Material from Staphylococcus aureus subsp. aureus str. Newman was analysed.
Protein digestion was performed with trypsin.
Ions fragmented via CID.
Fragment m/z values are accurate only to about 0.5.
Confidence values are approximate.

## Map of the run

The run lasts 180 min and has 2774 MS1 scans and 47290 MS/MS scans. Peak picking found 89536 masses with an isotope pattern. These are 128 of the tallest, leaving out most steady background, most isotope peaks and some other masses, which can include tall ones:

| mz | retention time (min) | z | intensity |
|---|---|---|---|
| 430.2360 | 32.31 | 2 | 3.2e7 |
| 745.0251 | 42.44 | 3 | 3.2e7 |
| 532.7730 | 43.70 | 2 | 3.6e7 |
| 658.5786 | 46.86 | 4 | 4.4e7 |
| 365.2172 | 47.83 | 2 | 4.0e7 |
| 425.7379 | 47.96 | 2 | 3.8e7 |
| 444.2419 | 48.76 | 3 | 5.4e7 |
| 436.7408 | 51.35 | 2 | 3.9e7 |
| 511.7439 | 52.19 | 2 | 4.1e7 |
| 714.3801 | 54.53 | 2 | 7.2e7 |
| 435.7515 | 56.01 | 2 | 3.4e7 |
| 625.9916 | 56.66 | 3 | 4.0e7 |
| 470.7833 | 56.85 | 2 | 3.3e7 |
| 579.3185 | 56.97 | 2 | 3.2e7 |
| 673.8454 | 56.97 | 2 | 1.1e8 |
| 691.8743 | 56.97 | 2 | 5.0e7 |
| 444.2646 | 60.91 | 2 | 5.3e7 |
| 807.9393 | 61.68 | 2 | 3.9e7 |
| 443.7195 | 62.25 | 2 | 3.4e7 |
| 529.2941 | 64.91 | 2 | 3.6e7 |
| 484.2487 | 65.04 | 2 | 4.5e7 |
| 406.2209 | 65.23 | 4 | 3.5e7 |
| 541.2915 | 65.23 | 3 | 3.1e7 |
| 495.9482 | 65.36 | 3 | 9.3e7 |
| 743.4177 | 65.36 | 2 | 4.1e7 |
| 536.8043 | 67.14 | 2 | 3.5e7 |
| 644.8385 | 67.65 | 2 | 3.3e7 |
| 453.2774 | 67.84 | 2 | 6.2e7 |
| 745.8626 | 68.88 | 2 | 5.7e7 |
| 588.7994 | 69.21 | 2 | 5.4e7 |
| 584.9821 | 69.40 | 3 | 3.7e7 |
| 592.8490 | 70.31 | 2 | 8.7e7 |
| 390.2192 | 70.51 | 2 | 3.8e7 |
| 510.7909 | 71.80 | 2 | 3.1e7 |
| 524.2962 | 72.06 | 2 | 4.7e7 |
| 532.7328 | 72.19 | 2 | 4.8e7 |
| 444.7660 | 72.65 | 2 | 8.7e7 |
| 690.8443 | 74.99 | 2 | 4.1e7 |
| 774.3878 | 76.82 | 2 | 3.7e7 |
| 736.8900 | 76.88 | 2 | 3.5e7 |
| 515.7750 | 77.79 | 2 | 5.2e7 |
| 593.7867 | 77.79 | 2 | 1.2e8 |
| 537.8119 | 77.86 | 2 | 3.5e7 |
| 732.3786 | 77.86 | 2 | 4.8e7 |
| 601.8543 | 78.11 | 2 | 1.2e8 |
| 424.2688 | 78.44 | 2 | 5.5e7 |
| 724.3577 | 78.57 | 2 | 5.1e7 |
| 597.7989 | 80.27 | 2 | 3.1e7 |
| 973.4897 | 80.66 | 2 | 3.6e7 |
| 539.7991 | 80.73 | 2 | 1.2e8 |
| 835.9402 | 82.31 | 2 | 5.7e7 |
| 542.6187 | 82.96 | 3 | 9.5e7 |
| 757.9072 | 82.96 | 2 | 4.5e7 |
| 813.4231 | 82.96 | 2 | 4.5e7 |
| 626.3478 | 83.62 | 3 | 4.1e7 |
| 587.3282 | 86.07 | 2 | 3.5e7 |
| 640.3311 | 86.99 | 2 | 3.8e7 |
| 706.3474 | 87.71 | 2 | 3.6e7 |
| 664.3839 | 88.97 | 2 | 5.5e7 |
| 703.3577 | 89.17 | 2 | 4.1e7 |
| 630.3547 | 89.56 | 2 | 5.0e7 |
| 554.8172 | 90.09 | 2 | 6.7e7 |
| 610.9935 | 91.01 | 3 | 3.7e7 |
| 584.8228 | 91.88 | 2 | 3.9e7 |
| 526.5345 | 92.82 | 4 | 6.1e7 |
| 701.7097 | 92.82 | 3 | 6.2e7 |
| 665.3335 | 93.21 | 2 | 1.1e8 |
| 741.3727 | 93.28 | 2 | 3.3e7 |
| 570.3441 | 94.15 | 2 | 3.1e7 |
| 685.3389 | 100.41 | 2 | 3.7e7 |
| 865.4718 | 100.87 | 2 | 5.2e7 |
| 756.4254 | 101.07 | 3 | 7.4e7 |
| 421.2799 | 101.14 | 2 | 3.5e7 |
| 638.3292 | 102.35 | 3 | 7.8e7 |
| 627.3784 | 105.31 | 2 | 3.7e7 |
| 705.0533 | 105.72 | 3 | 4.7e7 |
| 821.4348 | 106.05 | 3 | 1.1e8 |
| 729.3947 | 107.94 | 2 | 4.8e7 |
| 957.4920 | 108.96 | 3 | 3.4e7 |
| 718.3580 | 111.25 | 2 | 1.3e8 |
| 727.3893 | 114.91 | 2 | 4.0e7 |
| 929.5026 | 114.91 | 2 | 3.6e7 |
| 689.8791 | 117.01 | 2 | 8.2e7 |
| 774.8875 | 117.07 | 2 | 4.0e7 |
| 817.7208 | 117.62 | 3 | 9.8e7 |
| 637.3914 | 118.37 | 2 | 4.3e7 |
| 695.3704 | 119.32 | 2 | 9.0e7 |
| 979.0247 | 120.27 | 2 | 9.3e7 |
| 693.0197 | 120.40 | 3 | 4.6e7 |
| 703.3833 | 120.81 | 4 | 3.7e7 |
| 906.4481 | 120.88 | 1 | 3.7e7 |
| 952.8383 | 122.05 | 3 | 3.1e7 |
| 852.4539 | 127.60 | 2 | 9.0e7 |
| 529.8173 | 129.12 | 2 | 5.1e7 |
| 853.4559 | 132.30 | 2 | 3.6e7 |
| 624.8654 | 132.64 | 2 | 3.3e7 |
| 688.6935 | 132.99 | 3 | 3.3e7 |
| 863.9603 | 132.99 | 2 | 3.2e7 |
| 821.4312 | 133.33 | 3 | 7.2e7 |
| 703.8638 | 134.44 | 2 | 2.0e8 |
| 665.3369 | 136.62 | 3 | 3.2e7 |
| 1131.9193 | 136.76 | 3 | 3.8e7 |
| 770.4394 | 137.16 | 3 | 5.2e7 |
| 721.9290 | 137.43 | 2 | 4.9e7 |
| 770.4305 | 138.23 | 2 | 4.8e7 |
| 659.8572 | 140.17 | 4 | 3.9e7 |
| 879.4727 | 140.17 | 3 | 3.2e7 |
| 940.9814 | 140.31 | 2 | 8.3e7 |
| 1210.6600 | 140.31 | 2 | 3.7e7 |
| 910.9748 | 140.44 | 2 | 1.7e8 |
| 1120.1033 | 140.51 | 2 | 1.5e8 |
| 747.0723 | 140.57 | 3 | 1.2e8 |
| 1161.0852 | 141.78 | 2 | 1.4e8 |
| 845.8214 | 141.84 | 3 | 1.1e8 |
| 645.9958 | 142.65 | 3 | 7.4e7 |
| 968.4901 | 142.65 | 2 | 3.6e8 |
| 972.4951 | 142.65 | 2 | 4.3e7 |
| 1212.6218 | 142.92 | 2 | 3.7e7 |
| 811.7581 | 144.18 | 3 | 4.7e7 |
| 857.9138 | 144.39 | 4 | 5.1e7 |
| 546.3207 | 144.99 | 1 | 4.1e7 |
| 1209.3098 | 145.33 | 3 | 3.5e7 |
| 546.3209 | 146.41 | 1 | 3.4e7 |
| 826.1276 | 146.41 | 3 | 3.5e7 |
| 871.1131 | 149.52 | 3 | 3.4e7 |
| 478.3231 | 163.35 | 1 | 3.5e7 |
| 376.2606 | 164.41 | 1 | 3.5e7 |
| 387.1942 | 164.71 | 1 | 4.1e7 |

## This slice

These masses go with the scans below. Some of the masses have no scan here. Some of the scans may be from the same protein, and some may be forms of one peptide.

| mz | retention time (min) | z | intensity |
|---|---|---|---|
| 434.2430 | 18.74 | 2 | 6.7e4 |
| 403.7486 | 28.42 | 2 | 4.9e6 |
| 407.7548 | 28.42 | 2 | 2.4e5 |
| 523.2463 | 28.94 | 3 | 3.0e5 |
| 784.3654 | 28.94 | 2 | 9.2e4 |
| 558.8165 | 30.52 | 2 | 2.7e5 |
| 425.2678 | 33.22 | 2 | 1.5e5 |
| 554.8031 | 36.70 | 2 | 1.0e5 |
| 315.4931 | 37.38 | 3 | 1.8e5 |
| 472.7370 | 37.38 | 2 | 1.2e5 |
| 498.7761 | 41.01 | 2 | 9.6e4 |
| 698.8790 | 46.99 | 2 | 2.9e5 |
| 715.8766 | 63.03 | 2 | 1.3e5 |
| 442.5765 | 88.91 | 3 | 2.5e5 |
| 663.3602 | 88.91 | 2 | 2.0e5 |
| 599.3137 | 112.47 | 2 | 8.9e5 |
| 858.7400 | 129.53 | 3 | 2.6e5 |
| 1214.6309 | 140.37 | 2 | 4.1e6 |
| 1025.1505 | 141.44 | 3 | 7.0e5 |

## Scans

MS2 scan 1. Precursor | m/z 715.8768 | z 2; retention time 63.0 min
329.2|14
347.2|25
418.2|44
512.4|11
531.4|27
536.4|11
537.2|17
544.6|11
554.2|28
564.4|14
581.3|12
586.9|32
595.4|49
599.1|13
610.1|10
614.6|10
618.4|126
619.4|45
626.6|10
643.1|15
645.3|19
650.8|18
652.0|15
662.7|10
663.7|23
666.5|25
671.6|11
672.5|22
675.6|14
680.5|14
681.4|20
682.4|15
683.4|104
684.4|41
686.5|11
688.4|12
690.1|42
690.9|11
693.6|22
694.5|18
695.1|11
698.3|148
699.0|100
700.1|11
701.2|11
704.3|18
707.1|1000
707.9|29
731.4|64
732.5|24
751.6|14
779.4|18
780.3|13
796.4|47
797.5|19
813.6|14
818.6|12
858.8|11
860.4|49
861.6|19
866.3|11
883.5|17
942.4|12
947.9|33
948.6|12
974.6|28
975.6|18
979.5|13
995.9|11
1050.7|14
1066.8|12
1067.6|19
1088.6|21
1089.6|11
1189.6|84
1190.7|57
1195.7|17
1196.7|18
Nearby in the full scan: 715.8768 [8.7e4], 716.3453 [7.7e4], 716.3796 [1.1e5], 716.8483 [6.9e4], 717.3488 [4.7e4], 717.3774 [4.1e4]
ID: QITNNEISLAEAK - 99%
Protein: Uncharacterized protein (NWMN_0549, A0A0H3K780)
Peak annotations:
707.1	precursor-H2O++
618.4	y6
683.4	b6-NH3
1189.6	y11
731.4	y7
1190.7	y11 iso1
860.4	y8
595.4	y11++
796.4	b7-NH3
619.4	y6 iso1
418.2	y4
684.4	b6-NH3 iso1
974.6	y9
554.2	b5-NH3
531.4	y5
347.2	y3
732.5	y7 iso1
1088.6	y10
861.6	y8 iso1
797.5	b7-NH3 iso1
975.6	y9 iso1
1089.6	y10 iso1

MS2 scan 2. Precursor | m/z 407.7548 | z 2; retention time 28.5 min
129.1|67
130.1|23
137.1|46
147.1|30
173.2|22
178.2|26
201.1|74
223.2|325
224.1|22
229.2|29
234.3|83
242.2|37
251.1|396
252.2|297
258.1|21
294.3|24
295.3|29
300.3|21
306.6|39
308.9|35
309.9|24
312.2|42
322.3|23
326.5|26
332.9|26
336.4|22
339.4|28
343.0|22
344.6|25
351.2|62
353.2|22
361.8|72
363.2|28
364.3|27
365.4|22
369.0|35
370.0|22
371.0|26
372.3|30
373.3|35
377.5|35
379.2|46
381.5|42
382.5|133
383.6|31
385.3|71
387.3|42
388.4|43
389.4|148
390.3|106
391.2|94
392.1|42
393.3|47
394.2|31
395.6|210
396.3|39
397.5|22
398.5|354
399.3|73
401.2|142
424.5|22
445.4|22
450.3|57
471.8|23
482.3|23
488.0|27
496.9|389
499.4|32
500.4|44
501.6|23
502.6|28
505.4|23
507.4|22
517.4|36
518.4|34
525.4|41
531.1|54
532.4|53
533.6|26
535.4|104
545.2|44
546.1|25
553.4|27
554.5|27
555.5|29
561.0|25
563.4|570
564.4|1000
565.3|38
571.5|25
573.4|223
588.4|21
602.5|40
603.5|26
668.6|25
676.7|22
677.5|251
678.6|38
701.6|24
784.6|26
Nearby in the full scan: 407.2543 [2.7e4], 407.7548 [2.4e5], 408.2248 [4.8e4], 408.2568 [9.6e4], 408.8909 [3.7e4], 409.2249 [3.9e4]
ID: HIGAALPK(+8.01) - 99%
Protein: Hit-family protein involved in cell-cycle regulation (NWMN_1729, A0A0H3K8Y9)
Peak annotations:
564.4	y6
563.4	b6
251.1	b2
398.5	precursor-H2O++
223.2	a2
252.2	y2
677.5	y7
535.4	a6
234.3	y2-H2O
450.3	b5
379.2	b4
678.6	y7 iso1
565.3	y6 iso1
507.4	y5

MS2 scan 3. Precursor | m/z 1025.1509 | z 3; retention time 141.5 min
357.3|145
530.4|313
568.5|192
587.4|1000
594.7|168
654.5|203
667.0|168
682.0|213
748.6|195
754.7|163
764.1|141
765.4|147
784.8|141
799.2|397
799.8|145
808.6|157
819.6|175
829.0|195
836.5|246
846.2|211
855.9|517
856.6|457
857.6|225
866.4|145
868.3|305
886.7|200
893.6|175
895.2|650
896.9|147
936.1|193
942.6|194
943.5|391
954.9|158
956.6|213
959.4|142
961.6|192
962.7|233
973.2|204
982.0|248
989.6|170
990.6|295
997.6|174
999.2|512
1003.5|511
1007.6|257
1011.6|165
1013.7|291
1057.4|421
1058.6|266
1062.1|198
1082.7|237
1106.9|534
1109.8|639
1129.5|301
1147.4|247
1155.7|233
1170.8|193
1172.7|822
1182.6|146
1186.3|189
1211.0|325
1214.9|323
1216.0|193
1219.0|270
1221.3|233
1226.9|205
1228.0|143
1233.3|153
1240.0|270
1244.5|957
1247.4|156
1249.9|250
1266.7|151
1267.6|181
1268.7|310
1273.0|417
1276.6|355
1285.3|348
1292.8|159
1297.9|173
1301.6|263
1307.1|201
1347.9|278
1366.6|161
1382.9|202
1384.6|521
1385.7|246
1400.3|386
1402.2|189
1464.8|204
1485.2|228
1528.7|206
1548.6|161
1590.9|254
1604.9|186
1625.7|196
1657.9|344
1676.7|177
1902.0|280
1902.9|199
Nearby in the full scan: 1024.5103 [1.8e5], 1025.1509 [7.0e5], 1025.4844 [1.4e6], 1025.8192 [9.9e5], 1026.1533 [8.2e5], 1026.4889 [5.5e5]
ID: QYDVINETEEYYQIIDNSGLVGGYYK - 99%
Protein: Uncharacterized protein (NWMN_1323, A0A0H3K8I5)
Peak annotations:
587.4	y5
1244.5	b21++
1172.7	y11
895.2	b14++
1109.8	b18++
1106.9	y19++
1384.6	b11
856.6	y8
1057.4	y10
1273.0	b22++
799.2	y7
943.5	y9
530.4	y4
1902.0	b15
1058.6	y10 iso1
1385.7	b11 iso1
857.6	y8 iso1
1382.9	b24++ or y24-H2O++
1902.9	b15 iso1
942.6	b15-H2O++
1267.6	y12-H2O
1366.6	b11-H2O
764.1	y14++

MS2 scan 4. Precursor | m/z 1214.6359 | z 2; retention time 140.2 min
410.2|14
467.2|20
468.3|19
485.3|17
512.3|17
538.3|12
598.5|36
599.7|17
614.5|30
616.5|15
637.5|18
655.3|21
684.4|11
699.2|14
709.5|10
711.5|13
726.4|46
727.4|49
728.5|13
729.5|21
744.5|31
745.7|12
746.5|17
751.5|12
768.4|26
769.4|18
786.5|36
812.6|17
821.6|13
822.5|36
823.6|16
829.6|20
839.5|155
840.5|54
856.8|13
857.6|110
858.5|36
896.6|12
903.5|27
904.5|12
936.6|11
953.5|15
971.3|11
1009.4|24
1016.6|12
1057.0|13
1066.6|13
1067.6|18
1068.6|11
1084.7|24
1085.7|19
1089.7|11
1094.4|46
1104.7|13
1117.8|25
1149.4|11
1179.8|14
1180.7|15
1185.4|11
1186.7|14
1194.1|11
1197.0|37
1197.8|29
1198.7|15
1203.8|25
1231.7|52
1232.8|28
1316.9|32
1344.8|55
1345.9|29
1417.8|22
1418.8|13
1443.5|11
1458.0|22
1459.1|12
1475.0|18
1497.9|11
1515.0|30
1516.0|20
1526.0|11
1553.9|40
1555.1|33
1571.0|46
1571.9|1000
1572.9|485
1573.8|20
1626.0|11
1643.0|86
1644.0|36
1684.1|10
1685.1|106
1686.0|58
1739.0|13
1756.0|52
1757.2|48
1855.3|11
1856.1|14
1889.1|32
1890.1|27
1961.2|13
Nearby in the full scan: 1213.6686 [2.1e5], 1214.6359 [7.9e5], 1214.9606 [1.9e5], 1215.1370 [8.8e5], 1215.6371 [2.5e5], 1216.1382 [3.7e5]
ID: ETNTQVIAGGLINTIDEVNEAVK - 99%
Protein: Glycerol uptake operon antiterminator regulatory protein (glpP, A0A0H3K8F7)
Peak annotations:
1571.9	y15
1572.9	y15 iso1
839.5	b8-H2O
857.6	b8
1643.0	y16
1344.8	y12
1756.0	y17
1231.7	y11
1757.2	y17 iso1
1553.9	y15-H2O
786.5	b7
858.5	b8 iso1
1644.0	y16 iso1
1555.1	y15-H2O iso1
1515.0	y14
1345.9	y12 iso1
1232.8	y11 iso1
903.5	y8
768.4	b7-H2O
1117.8	y10
1084.7	b11
1458.0	y13
729.5	y13++
655.3	b6-H2O
1516.0	y14 iso1
829.6	a8
1085.7	b11 iso1
1459.1	y13 iso1
904.5	y8 iso1

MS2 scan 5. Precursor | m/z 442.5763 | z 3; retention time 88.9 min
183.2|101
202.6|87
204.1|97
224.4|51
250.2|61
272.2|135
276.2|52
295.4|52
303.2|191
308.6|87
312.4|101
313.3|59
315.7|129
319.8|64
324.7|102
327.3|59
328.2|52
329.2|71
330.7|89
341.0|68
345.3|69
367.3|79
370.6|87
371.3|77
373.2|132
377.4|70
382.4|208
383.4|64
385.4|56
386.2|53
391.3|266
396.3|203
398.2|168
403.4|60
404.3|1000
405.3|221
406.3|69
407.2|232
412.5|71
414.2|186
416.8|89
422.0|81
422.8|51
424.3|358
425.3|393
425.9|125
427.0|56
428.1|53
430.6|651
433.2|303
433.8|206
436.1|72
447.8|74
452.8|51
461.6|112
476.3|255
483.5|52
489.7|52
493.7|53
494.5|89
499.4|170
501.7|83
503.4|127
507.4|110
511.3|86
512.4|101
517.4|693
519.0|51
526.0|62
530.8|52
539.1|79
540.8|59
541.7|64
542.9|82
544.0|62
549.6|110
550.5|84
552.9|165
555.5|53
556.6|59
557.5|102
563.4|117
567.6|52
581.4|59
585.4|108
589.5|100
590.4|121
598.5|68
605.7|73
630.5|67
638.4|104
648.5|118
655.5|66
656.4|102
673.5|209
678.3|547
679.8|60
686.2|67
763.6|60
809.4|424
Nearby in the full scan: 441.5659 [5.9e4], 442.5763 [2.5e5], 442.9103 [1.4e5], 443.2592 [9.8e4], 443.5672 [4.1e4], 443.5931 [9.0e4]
ID: KFTVSDMLTVGK - 99%
Protein: Uncharacterized protein (NWMN_1323, A0A0H3K8I5)
Peak annotations:
404.3	y4
517.4	y5
678.3	b6
809.4	b7
476.3	b4
382.4	y7++
303.2	y3
499.4	y5-H2O
503.4	b9-H2O++
425.9	y8++
590.4	b11++ or y11-H2O++
648.5	y6
324.7	y6++
512.4	b9++
204.1	y2
276.2	b2

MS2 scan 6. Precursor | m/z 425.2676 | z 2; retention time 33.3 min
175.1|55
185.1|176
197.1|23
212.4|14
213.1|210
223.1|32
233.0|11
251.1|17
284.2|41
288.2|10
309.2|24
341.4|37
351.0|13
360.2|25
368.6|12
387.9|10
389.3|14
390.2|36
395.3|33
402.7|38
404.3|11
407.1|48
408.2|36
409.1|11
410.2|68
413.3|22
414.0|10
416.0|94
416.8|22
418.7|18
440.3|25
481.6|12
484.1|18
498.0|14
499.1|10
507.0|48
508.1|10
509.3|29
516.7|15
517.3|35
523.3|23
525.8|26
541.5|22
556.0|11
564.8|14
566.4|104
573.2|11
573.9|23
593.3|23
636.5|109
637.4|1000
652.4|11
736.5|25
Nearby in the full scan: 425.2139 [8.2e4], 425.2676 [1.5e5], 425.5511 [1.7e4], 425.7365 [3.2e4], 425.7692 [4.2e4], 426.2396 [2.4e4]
ID: IVAGVTPGK(+8.01) - 99%
Protein: Succinate--CoA ligase [ADP-forming] subunit alpha (sucD, P66866)
Peak annotations:
637.4	y7
213.1	b2
185.1	a2
566.4	y6
416.0	precursor-H2O++
410.2	y4
284.2	b3
509.3	y5
736.5	y8
440.3	b5
309.2	y3
523.3	b6-H2O

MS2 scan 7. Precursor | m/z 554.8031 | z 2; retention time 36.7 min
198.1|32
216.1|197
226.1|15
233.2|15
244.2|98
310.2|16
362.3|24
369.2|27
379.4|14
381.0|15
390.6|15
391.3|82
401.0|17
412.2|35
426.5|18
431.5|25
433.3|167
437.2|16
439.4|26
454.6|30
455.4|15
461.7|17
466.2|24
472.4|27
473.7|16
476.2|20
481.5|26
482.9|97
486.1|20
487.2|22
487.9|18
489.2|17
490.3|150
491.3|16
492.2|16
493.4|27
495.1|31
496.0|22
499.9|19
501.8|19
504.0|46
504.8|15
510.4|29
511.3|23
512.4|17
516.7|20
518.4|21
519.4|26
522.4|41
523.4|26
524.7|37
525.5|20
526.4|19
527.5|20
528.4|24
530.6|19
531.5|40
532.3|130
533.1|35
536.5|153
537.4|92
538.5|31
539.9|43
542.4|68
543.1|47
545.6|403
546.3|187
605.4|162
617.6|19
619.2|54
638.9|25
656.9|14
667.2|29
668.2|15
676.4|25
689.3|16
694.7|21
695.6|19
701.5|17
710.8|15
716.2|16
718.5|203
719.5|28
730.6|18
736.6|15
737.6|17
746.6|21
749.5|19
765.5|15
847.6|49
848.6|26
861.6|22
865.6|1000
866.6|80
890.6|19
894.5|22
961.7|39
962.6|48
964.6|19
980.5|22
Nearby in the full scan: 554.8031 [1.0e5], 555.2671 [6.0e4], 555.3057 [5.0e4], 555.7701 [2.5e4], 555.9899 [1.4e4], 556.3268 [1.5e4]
ID: (+57.02)-SVFIDKNTK - 70%
Protein: Succinate--CoA ligase [ADP-forming] subunit alpha (sucD, P66866), if the peptide is right
Peak annotations:
865.6	y7
545.6	precursor-H2O++
718.5	y6
216.1	a2
433.3	y7++
605.4	y5
490.3	y4
244.2	b2
482.9	y8++
391.3	b3
866.6	y7 iso1
847.6	y7-H2O
962.6	b8
472.4	y4-H2O
362.3	y3
861.6	b7
491.3	y4 iso1

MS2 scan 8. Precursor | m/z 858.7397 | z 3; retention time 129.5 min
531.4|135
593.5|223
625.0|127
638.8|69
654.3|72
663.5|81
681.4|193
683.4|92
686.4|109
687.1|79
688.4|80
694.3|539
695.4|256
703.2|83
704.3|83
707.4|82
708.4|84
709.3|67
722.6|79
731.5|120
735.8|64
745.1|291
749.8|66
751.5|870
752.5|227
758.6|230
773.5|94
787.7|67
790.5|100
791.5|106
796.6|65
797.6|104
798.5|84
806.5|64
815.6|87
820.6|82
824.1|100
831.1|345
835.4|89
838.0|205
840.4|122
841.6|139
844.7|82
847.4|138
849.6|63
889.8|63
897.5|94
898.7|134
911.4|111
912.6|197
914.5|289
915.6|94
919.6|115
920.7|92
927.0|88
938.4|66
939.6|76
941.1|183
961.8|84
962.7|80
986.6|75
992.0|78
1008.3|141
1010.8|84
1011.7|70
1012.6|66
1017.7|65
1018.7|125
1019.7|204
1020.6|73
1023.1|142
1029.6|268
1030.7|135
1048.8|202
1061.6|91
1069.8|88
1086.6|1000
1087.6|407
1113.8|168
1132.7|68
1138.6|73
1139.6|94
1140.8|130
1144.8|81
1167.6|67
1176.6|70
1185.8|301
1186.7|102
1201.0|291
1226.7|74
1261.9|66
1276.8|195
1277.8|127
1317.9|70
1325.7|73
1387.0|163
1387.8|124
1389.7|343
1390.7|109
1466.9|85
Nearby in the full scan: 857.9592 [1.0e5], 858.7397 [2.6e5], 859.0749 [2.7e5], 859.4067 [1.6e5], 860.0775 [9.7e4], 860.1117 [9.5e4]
ID: YSDILDKYDYIVGDYGYDQLR - 99%
Protein: DUF1027 domain-containing protein (NWMN_0797, A0A0H3K7Q7)
Peak annotations:
1086.6	y9
751.5	y6
694.3	y5
1087.6	y9 iso1
831.1	b14++
1389.7	b11
1185.8	y10
745.1	b12++
914.5	y7
1029.6	y8
752.5	y6 iso1
593.5	y10++
1048.8	y17++
912.6	b15++
1276.8	b10
941.1	b16++
531.4	y4
1030.7	y8 iso1
1277.8	b10 iso1
731.5	y12++
1390.7	b11 iso1
1186.7	y10 iso1
773.5	b13++
915.6	y7 iso1
707.4	b6
722.6	y12-H2O++
992.0	y16++

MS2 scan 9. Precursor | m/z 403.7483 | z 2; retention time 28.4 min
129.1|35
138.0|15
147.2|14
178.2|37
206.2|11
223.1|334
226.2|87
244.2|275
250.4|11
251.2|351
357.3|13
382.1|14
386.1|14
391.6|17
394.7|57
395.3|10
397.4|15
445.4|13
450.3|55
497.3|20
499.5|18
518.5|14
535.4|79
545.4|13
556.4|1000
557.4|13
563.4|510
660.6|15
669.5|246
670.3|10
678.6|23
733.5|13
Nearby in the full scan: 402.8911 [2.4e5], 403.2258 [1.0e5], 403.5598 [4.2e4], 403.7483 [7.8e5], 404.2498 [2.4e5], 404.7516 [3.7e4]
Relative to scan 2, the neutral mass is about 8.01 Da lighter. The peaks in common include that scan's b2, b5 and b6. Moved by the same mass: that scan's y2 to 244.2, y6 to 556.4, y7 to 669.5.
ID: HIGAALPK - 99%
Protein: Hit-family protein involved in cell-cycle regulation (NWMN_1729, A0A0H3K8Y9)
Peak annotations:
556.4	y6
563.4	b6
251.2	b2
223.1	a2
244.2	y2
669.5	y7
226.2	y2-H2O
535.4	a6
394.7	precursor-H2O++
450.3	b5
129.1	y1-H2O
557.4	y6 iso1
670.3	y7 iso1

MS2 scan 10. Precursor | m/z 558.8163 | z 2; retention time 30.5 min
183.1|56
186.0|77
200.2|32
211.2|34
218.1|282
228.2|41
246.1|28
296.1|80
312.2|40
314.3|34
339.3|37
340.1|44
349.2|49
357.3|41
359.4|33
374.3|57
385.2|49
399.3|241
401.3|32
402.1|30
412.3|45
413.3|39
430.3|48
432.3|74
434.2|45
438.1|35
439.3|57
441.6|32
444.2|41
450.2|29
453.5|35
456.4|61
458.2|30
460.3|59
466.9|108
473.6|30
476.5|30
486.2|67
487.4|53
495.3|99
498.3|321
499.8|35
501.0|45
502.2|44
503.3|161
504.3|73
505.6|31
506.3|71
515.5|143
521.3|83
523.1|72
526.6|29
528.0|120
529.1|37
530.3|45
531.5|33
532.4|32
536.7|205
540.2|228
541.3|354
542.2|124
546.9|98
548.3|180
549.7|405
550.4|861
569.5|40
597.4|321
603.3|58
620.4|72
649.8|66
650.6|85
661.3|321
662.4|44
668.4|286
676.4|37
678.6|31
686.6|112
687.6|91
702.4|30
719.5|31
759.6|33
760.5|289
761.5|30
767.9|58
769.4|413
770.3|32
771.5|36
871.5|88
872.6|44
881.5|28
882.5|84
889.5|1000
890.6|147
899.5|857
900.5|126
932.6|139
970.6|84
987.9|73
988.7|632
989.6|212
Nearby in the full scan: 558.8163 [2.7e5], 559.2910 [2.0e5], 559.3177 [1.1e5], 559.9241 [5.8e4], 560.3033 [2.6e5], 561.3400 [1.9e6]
ID: KVEVINTDAK - 99%
Protein: Uncharacterized protein (NWMN_1323, A0A0H3K8I5)
Peak annotations:
889.5	y8
899.5	b8
988.7	y9
549.7	precursor-H2O++
661.3	y6
760.5	y7
218.1	y2
989.6	y9 iso1
548.3	y5
890.6	y8 iso1
900.5	b8 iso1
495.3	y9++
871.5	a8 or y8-H2O
882.5	b8-NH3
970.6	b9
456.4	b4
439.3	b4-NH3
434.2	y4
530.3	y5-H2O
662.4	y6 iso1
340.1	b3-NH3
357.3	b3
228.2	b2
569.5	b5
339.3	b3-H2O
211.2	b2-NH3
761.5	y7 iso1
881.5	b8-H2O

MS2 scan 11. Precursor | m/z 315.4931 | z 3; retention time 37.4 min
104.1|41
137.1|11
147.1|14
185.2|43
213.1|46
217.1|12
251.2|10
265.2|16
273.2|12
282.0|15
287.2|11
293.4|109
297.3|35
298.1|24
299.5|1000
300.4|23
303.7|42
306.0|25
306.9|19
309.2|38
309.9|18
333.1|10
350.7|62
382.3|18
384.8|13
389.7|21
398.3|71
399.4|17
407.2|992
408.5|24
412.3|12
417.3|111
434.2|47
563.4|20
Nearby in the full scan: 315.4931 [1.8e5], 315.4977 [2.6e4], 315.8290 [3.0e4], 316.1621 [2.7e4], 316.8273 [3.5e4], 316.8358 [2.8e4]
ID: MLHETWK - 99%
Protein: Uncharacterized protein (NWMN_1323, A0A0H3K8I5)
Peak annotations:
407.2	y6++
417.3	y3-NH3
350.7	y5++
434.2	y3

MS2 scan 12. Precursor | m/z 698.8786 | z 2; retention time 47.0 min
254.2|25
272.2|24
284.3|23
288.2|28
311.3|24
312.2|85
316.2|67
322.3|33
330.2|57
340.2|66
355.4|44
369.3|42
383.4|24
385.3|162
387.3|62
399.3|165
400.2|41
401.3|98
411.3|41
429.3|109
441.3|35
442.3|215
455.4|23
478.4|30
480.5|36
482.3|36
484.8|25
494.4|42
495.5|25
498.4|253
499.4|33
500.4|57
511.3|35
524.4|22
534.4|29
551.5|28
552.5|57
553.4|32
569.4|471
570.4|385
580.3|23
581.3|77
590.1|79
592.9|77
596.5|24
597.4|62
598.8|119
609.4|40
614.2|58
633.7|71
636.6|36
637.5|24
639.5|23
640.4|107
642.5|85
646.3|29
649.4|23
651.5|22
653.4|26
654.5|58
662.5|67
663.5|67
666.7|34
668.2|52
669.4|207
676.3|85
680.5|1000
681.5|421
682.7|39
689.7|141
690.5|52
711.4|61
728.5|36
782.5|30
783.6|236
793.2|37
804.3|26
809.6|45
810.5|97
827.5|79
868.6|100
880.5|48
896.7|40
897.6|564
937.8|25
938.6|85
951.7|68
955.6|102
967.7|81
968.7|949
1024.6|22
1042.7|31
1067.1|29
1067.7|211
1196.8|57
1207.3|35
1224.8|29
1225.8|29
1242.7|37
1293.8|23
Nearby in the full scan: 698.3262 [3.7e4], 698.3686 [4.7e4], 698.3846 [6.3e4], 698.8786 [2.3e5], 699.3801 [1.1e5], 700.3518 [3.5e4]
ID: ISEVANNVQSTVK(+8.01) - 99%
Protein: Uncharacterized protein (NWMN_1135, A0A0H3KCE0)
Peak annotations:
968.7	y9
897.6	y8
783.6	y7
442.3	y4
1067.7	y10
669.4	y6
598.8	y11++
429.3	b4
955.6	b9
401.3	a4
810.5	b8-NH3
312.2	b3-H2O
642.5	y12++
938.6	b9-NH3
827.5	b8
597.4	b6-NH3
711.4	b7-NH3
1196.8	y11
330.2	b3
500.4	b5
552.5	y5-H2O
880.5	y8-NH3
809.6	b8-H2O
355.4	y3
411.3	b4-H2O
1242.7	b12
728.5	b7
482.3	b5-H2O
1042.7	b10
1224.8	b12-H2O
254.2	y2
596.5	b6-H2O
651.5	y6-H2O
1024.6	b10-H2O

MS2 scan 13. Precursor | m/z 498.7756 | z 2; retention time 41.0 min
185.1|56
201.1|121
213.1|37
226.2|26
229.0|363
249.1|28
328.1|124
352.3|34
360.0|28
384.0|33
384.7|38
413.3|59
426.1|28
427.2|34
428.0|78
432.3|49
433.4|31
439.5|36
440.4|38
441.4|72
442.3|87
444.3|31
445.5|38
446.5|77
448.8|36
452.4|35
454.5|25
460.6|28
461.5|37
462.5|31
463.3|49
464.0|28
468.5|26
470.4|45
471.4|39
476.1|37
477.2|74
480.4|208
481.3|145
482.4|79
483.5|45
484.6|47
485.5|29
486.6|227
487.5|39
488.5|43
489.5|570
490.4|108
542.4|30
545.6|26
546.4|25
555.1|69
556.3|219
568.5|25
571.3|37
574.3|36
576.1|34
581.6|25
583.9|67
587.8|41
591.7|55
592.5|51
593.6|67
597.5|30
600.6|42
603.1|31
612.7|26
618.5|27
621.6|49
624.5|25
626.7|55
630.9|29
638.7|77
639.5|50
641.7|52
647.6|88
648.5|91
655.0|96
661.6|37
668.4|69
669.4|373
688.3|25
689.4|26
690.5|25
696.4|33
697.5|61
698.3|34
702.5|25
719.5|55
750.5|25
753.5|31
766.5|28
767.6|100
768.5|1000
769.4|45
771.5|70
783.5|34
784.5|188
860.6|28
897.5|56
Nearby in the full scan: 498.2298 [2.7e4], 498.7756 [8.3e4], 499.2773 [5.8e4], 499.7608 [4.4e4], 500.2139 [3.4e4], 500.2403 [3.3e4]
ID: VEVINTDAK(+8.01) - 99%
Protein: Uncharacterized protein (NWMN_1323, A0A0H3K8I5)
Peak annotations:
768.5	y7
489.5	precursor-H2O++
669.4	y6
229.0	b2
556.3	y5
328.1	b3
201.1	a2
442.3	y4
771.5	b7
897.5	y8
769.4	y7 iso1
226.2	y2
750.5	y7-H2O

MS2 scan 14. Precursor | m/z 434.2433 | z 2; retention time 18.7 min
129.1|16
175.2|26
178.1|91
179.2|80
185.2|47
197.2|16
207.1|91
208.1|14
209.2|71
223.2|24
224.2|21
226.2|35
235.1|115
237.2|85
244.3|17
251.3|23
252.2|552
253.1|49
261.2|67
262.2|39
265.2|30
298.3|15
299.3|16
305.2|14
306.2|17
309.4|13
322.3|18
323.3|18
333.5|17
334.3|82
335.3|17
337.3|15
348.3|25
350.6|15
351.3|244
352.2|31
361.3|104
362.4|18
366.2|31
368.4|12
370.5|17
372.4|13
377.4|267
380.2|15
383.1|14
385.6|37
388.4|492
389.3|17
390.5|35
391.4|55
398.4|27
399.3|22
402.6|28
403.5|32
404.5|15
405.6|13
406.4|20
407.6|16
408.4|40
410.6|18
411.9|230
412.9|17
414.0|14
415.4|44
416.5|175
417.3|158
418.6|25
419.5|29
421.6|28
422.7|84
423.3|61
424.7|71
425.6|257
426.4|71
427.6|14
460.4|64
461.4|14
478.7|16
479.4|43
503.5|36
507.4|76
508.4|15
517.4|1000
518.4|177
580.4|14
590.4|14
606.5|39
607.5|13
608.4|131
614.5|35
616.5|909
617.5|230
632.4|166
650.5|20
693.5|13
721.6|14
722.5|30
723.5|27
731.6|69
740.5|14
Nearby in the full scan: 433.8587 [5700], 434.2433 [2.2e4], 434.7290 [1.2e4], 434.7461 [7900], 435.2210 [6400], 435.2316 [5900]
ID: (+57.02)-GHVGVVSR - 45% or GH(+57.02)VGVVSR - 30%
The doubt is over which residue is modified.
Protein: Succinate--CoA ligase [ADP-forming] subunit alpha (sucD, P66866), if the peptide is right
Peak annotations (top candidate):
517.4	y5
616.5	y6
252.2	b2
377.4	y7++
425.6	precursor-H2O++
351.3	b3
617.5	y6 iso1
518.4	y5 iso1
361.3	y3
334.3	b3-NH3
507.4	b5
460.4	y4
479.4	a5
408.4	b4
606.5	b6
262.2	y2
352.2	b3 iso1
175.2	y1
362.4	y3 iso1
508.4	b5 iso1
461.4	y4 iso1
607.5	b6 iso1

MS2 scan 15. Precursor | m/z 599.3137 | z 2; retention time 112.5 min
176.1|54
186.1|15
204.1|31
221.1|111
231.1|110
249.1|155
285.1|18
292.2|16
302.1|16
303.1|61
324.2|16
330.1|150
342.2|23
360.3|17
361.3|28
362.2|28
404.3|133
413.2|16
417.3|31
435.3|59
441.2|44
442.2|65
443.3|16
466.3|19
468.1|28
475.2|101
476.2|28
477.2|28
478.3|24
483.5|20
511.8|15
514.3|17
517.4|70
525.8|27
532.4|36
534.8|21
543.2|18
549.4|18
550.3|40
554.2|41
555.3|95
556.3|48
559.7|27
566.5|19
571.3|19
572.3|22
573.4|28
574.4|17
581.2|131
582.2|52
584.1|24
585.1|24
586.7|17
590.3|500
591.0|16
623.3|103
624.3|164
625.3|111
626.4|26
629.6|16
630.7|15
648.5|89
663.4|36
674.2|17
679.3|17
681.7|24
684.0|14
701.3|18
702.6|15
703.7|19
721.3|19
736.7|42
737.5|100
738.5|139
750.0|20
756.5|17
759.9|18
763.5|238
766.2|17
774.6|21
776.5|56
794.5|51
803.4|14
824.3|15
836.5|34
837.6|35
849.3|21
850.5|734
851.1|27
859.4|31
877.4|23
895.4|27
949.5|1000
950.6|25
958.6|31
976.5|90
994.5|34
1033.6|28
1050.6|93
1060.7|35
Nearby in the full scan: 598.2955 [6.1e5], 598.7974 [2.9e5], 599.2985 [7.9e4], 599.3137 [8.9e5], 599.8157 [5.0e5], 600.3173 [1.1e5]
Against scan 5, the neutral mass is about 128.09 Da lighter. Recurring here: scan 5's y2, y3, y4, y5 and y6. Moved by the same mass: scan 5's b6 to 550.3 (b5 here).
ID: FTVSDMLTVGK - 99%
Protein: Uncharacterized protein (NWMN_1323, A0A0H3K8I5)
Peak annotations:
949.5	y9
850.5	y8
590.3	precursor-H2O++
763.5	y7
249.1	b2
330.1	b3-H2O
404.3	y4
221.1	a2
231.1	b2-H2O
475.2	y9++
1050.6	y10
976.5	b9-H2O
648.5	y6
517.4	y5
303.1	y3
435.3	b4
776.5	b7-H2O
794.5	b7
550.3	b5
663.4	b6-H2O
994.5	b9
417.3	b4-H2O
204.1	y2
895.4	b8
950.6	y9 iso1
877.4	b8-H2O

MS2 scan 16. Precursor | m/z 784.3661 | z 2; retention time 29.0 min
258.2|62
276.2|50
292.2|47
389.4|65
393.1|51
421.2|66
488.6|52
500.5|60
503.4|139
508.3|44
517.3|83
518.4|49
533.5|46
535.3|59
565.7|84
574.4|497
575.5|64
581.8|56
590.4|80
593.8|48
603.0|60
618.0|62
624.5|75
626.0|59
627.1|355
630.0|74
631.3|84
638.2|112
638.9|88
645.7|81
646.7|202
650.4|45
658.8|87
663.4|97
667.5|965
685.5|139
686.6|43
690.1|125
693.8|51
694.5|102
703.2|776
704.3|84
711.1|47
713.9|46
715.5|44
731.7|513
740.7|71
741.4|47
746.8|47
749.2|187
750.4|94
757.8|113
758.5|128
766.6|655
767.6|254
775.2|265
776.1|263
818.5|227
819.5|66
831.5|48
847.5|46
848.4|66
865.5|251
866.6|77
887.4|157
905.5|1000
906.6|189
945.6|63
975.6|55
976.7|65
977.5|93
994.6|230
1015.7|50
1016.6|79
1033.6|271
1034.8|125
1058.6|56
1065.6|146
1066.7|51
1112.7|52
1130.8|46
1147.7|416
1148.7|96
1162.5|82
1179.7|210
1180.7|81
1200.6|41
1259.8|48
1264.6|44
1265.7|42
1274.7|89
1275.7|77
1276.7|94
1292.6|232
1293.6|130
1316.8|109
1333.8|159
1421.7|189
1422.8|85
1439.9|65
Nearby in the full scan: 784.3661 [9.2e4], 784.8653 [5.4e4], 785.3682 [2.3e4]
ID: YAGENKSDEANIEK - 99%
Protein: dITP/XTP pyrophosphatase (SAV1152, P64309)
Peak annotations:
905.5	y8
667.5	y12++
703.2	y13++
574.4	y5
1147.7	y10
1033.6	y9
865.5	b8
1292.6	b12
994.6	b9
818.5	y7
1179.7	b11
1421.7	b13
906.6	y8 iso1
1333.8	y12
1065.6	b10
685.5	y6-H2O
503.4	y4
1293.6	b12 iso1
1034.8	y9 iso1
663.4	b6
1148.7	y10 iso1
1276.7	y11
977.5	b9-NH3
1274.7	b12-H2O
638.9	y11++
1422.8	b13 iso1
517.3	b5-H2O
1162.5	b11-NH3
1180.7	b11 iso1
590.4	b11++
1016.6	y9-NH3
866.6	b8 iso1
421.2	b4
848.4	b8-NH3
819.5	y7 iso1
389.4	y3
575.5	y5 iso1
258.2	y2-H2O
535.3	b5
1066.7	b10 iso1
276.2	y2
292.2	b3
847.5	b8-H2O
1264.6	a12
686.6	y6-H2O iso1

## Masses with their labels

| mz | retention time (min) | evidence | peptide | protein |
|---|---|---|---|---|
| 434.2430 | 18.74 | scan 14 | (+57.02)-GHVGVVSR (only a guess) | sucD, if the peptide is right |
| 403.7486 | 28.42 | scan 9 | HIGAALPK | Hit-family protein involved in cell-cycle regulation (A0A0H3K8Y9) |
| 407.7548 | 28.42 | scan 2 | HIGAALPK(+8.01) | Hit-family protein involved in cell-cycle regulation (A0A0H3K8Y9) |
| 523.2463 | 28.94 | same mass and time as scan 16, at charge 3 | YAGENKSDEANIEK | SAV1152 |
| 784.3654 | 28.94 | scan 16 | YAGENKSDEANIEK | SAV1152 |
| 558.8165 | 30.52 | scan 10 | KVEVINTDAK | Uncharacterized protein (A0A0H3K8I5) |
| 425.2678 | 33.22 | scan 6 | IVAGVTPGK(+8.01) | sucD |
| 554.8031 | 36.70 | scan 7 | (+57.02)-SVFIDKNTK (uncertain) | sucD, if the peptide is right |
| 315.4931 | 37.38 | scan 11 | MLHETWK | Uncharacterized protein (A0A0H3K8I5) |
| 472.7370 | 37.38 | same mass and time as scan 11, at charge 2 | MLHETWK | Uncharacterized protein (A0A0H3K8I5) |
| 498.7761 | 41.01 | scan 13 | VEVINTDAK(+8.01) | Uncharacterized protein (A0A0H3K8I5) |
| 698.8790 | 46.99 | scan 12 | ISEVANNVQSTVK(+8.01) | Uncharacterized protein (A0A0H3KCE0) |
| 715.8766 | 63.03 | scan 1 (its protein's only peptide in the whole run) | QITNNEISLAEAK | Uncharacterized protein (A0A0H3K780) (rests on one peptide) |
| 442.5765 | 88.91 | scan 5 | KFTVSDMLTVGK | Uncharacterized protein (A0A0H3K8I5) |
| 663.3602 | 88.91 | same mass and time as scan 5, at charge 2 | KFTVSDMLTVGK | Uncharacterized protein (A0A0H3K8I5) |
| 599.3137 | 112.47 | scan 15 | FTVSDMLTVGK | Uncharacterized protein (A0A0H3K8I5) |
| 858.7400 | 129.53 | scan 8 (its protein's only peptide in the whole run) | YSDILDKYDYIVGDYGYDQLR | DUF1027 domain-containing protein (A0A0H3K7Q7) (rests on one peptide) |
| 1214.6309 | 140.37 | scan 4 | ETNTQVIAGGLINTIDEVNEAVK | glpP |
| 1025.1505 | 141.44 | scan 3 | QYDVINETEEYYQIIDNSGLVGGYYK | Uncharacterized protein (A0A0H3K8I5) |

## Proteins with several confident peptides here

- Scans 3, 5, 10, 11, 13 and 15: 6 peptides of Uncharacterized protein (NWMN_1323, A0A0H3K8I5). These scans cover residues 1-7 and 14-61 of its 67 residues.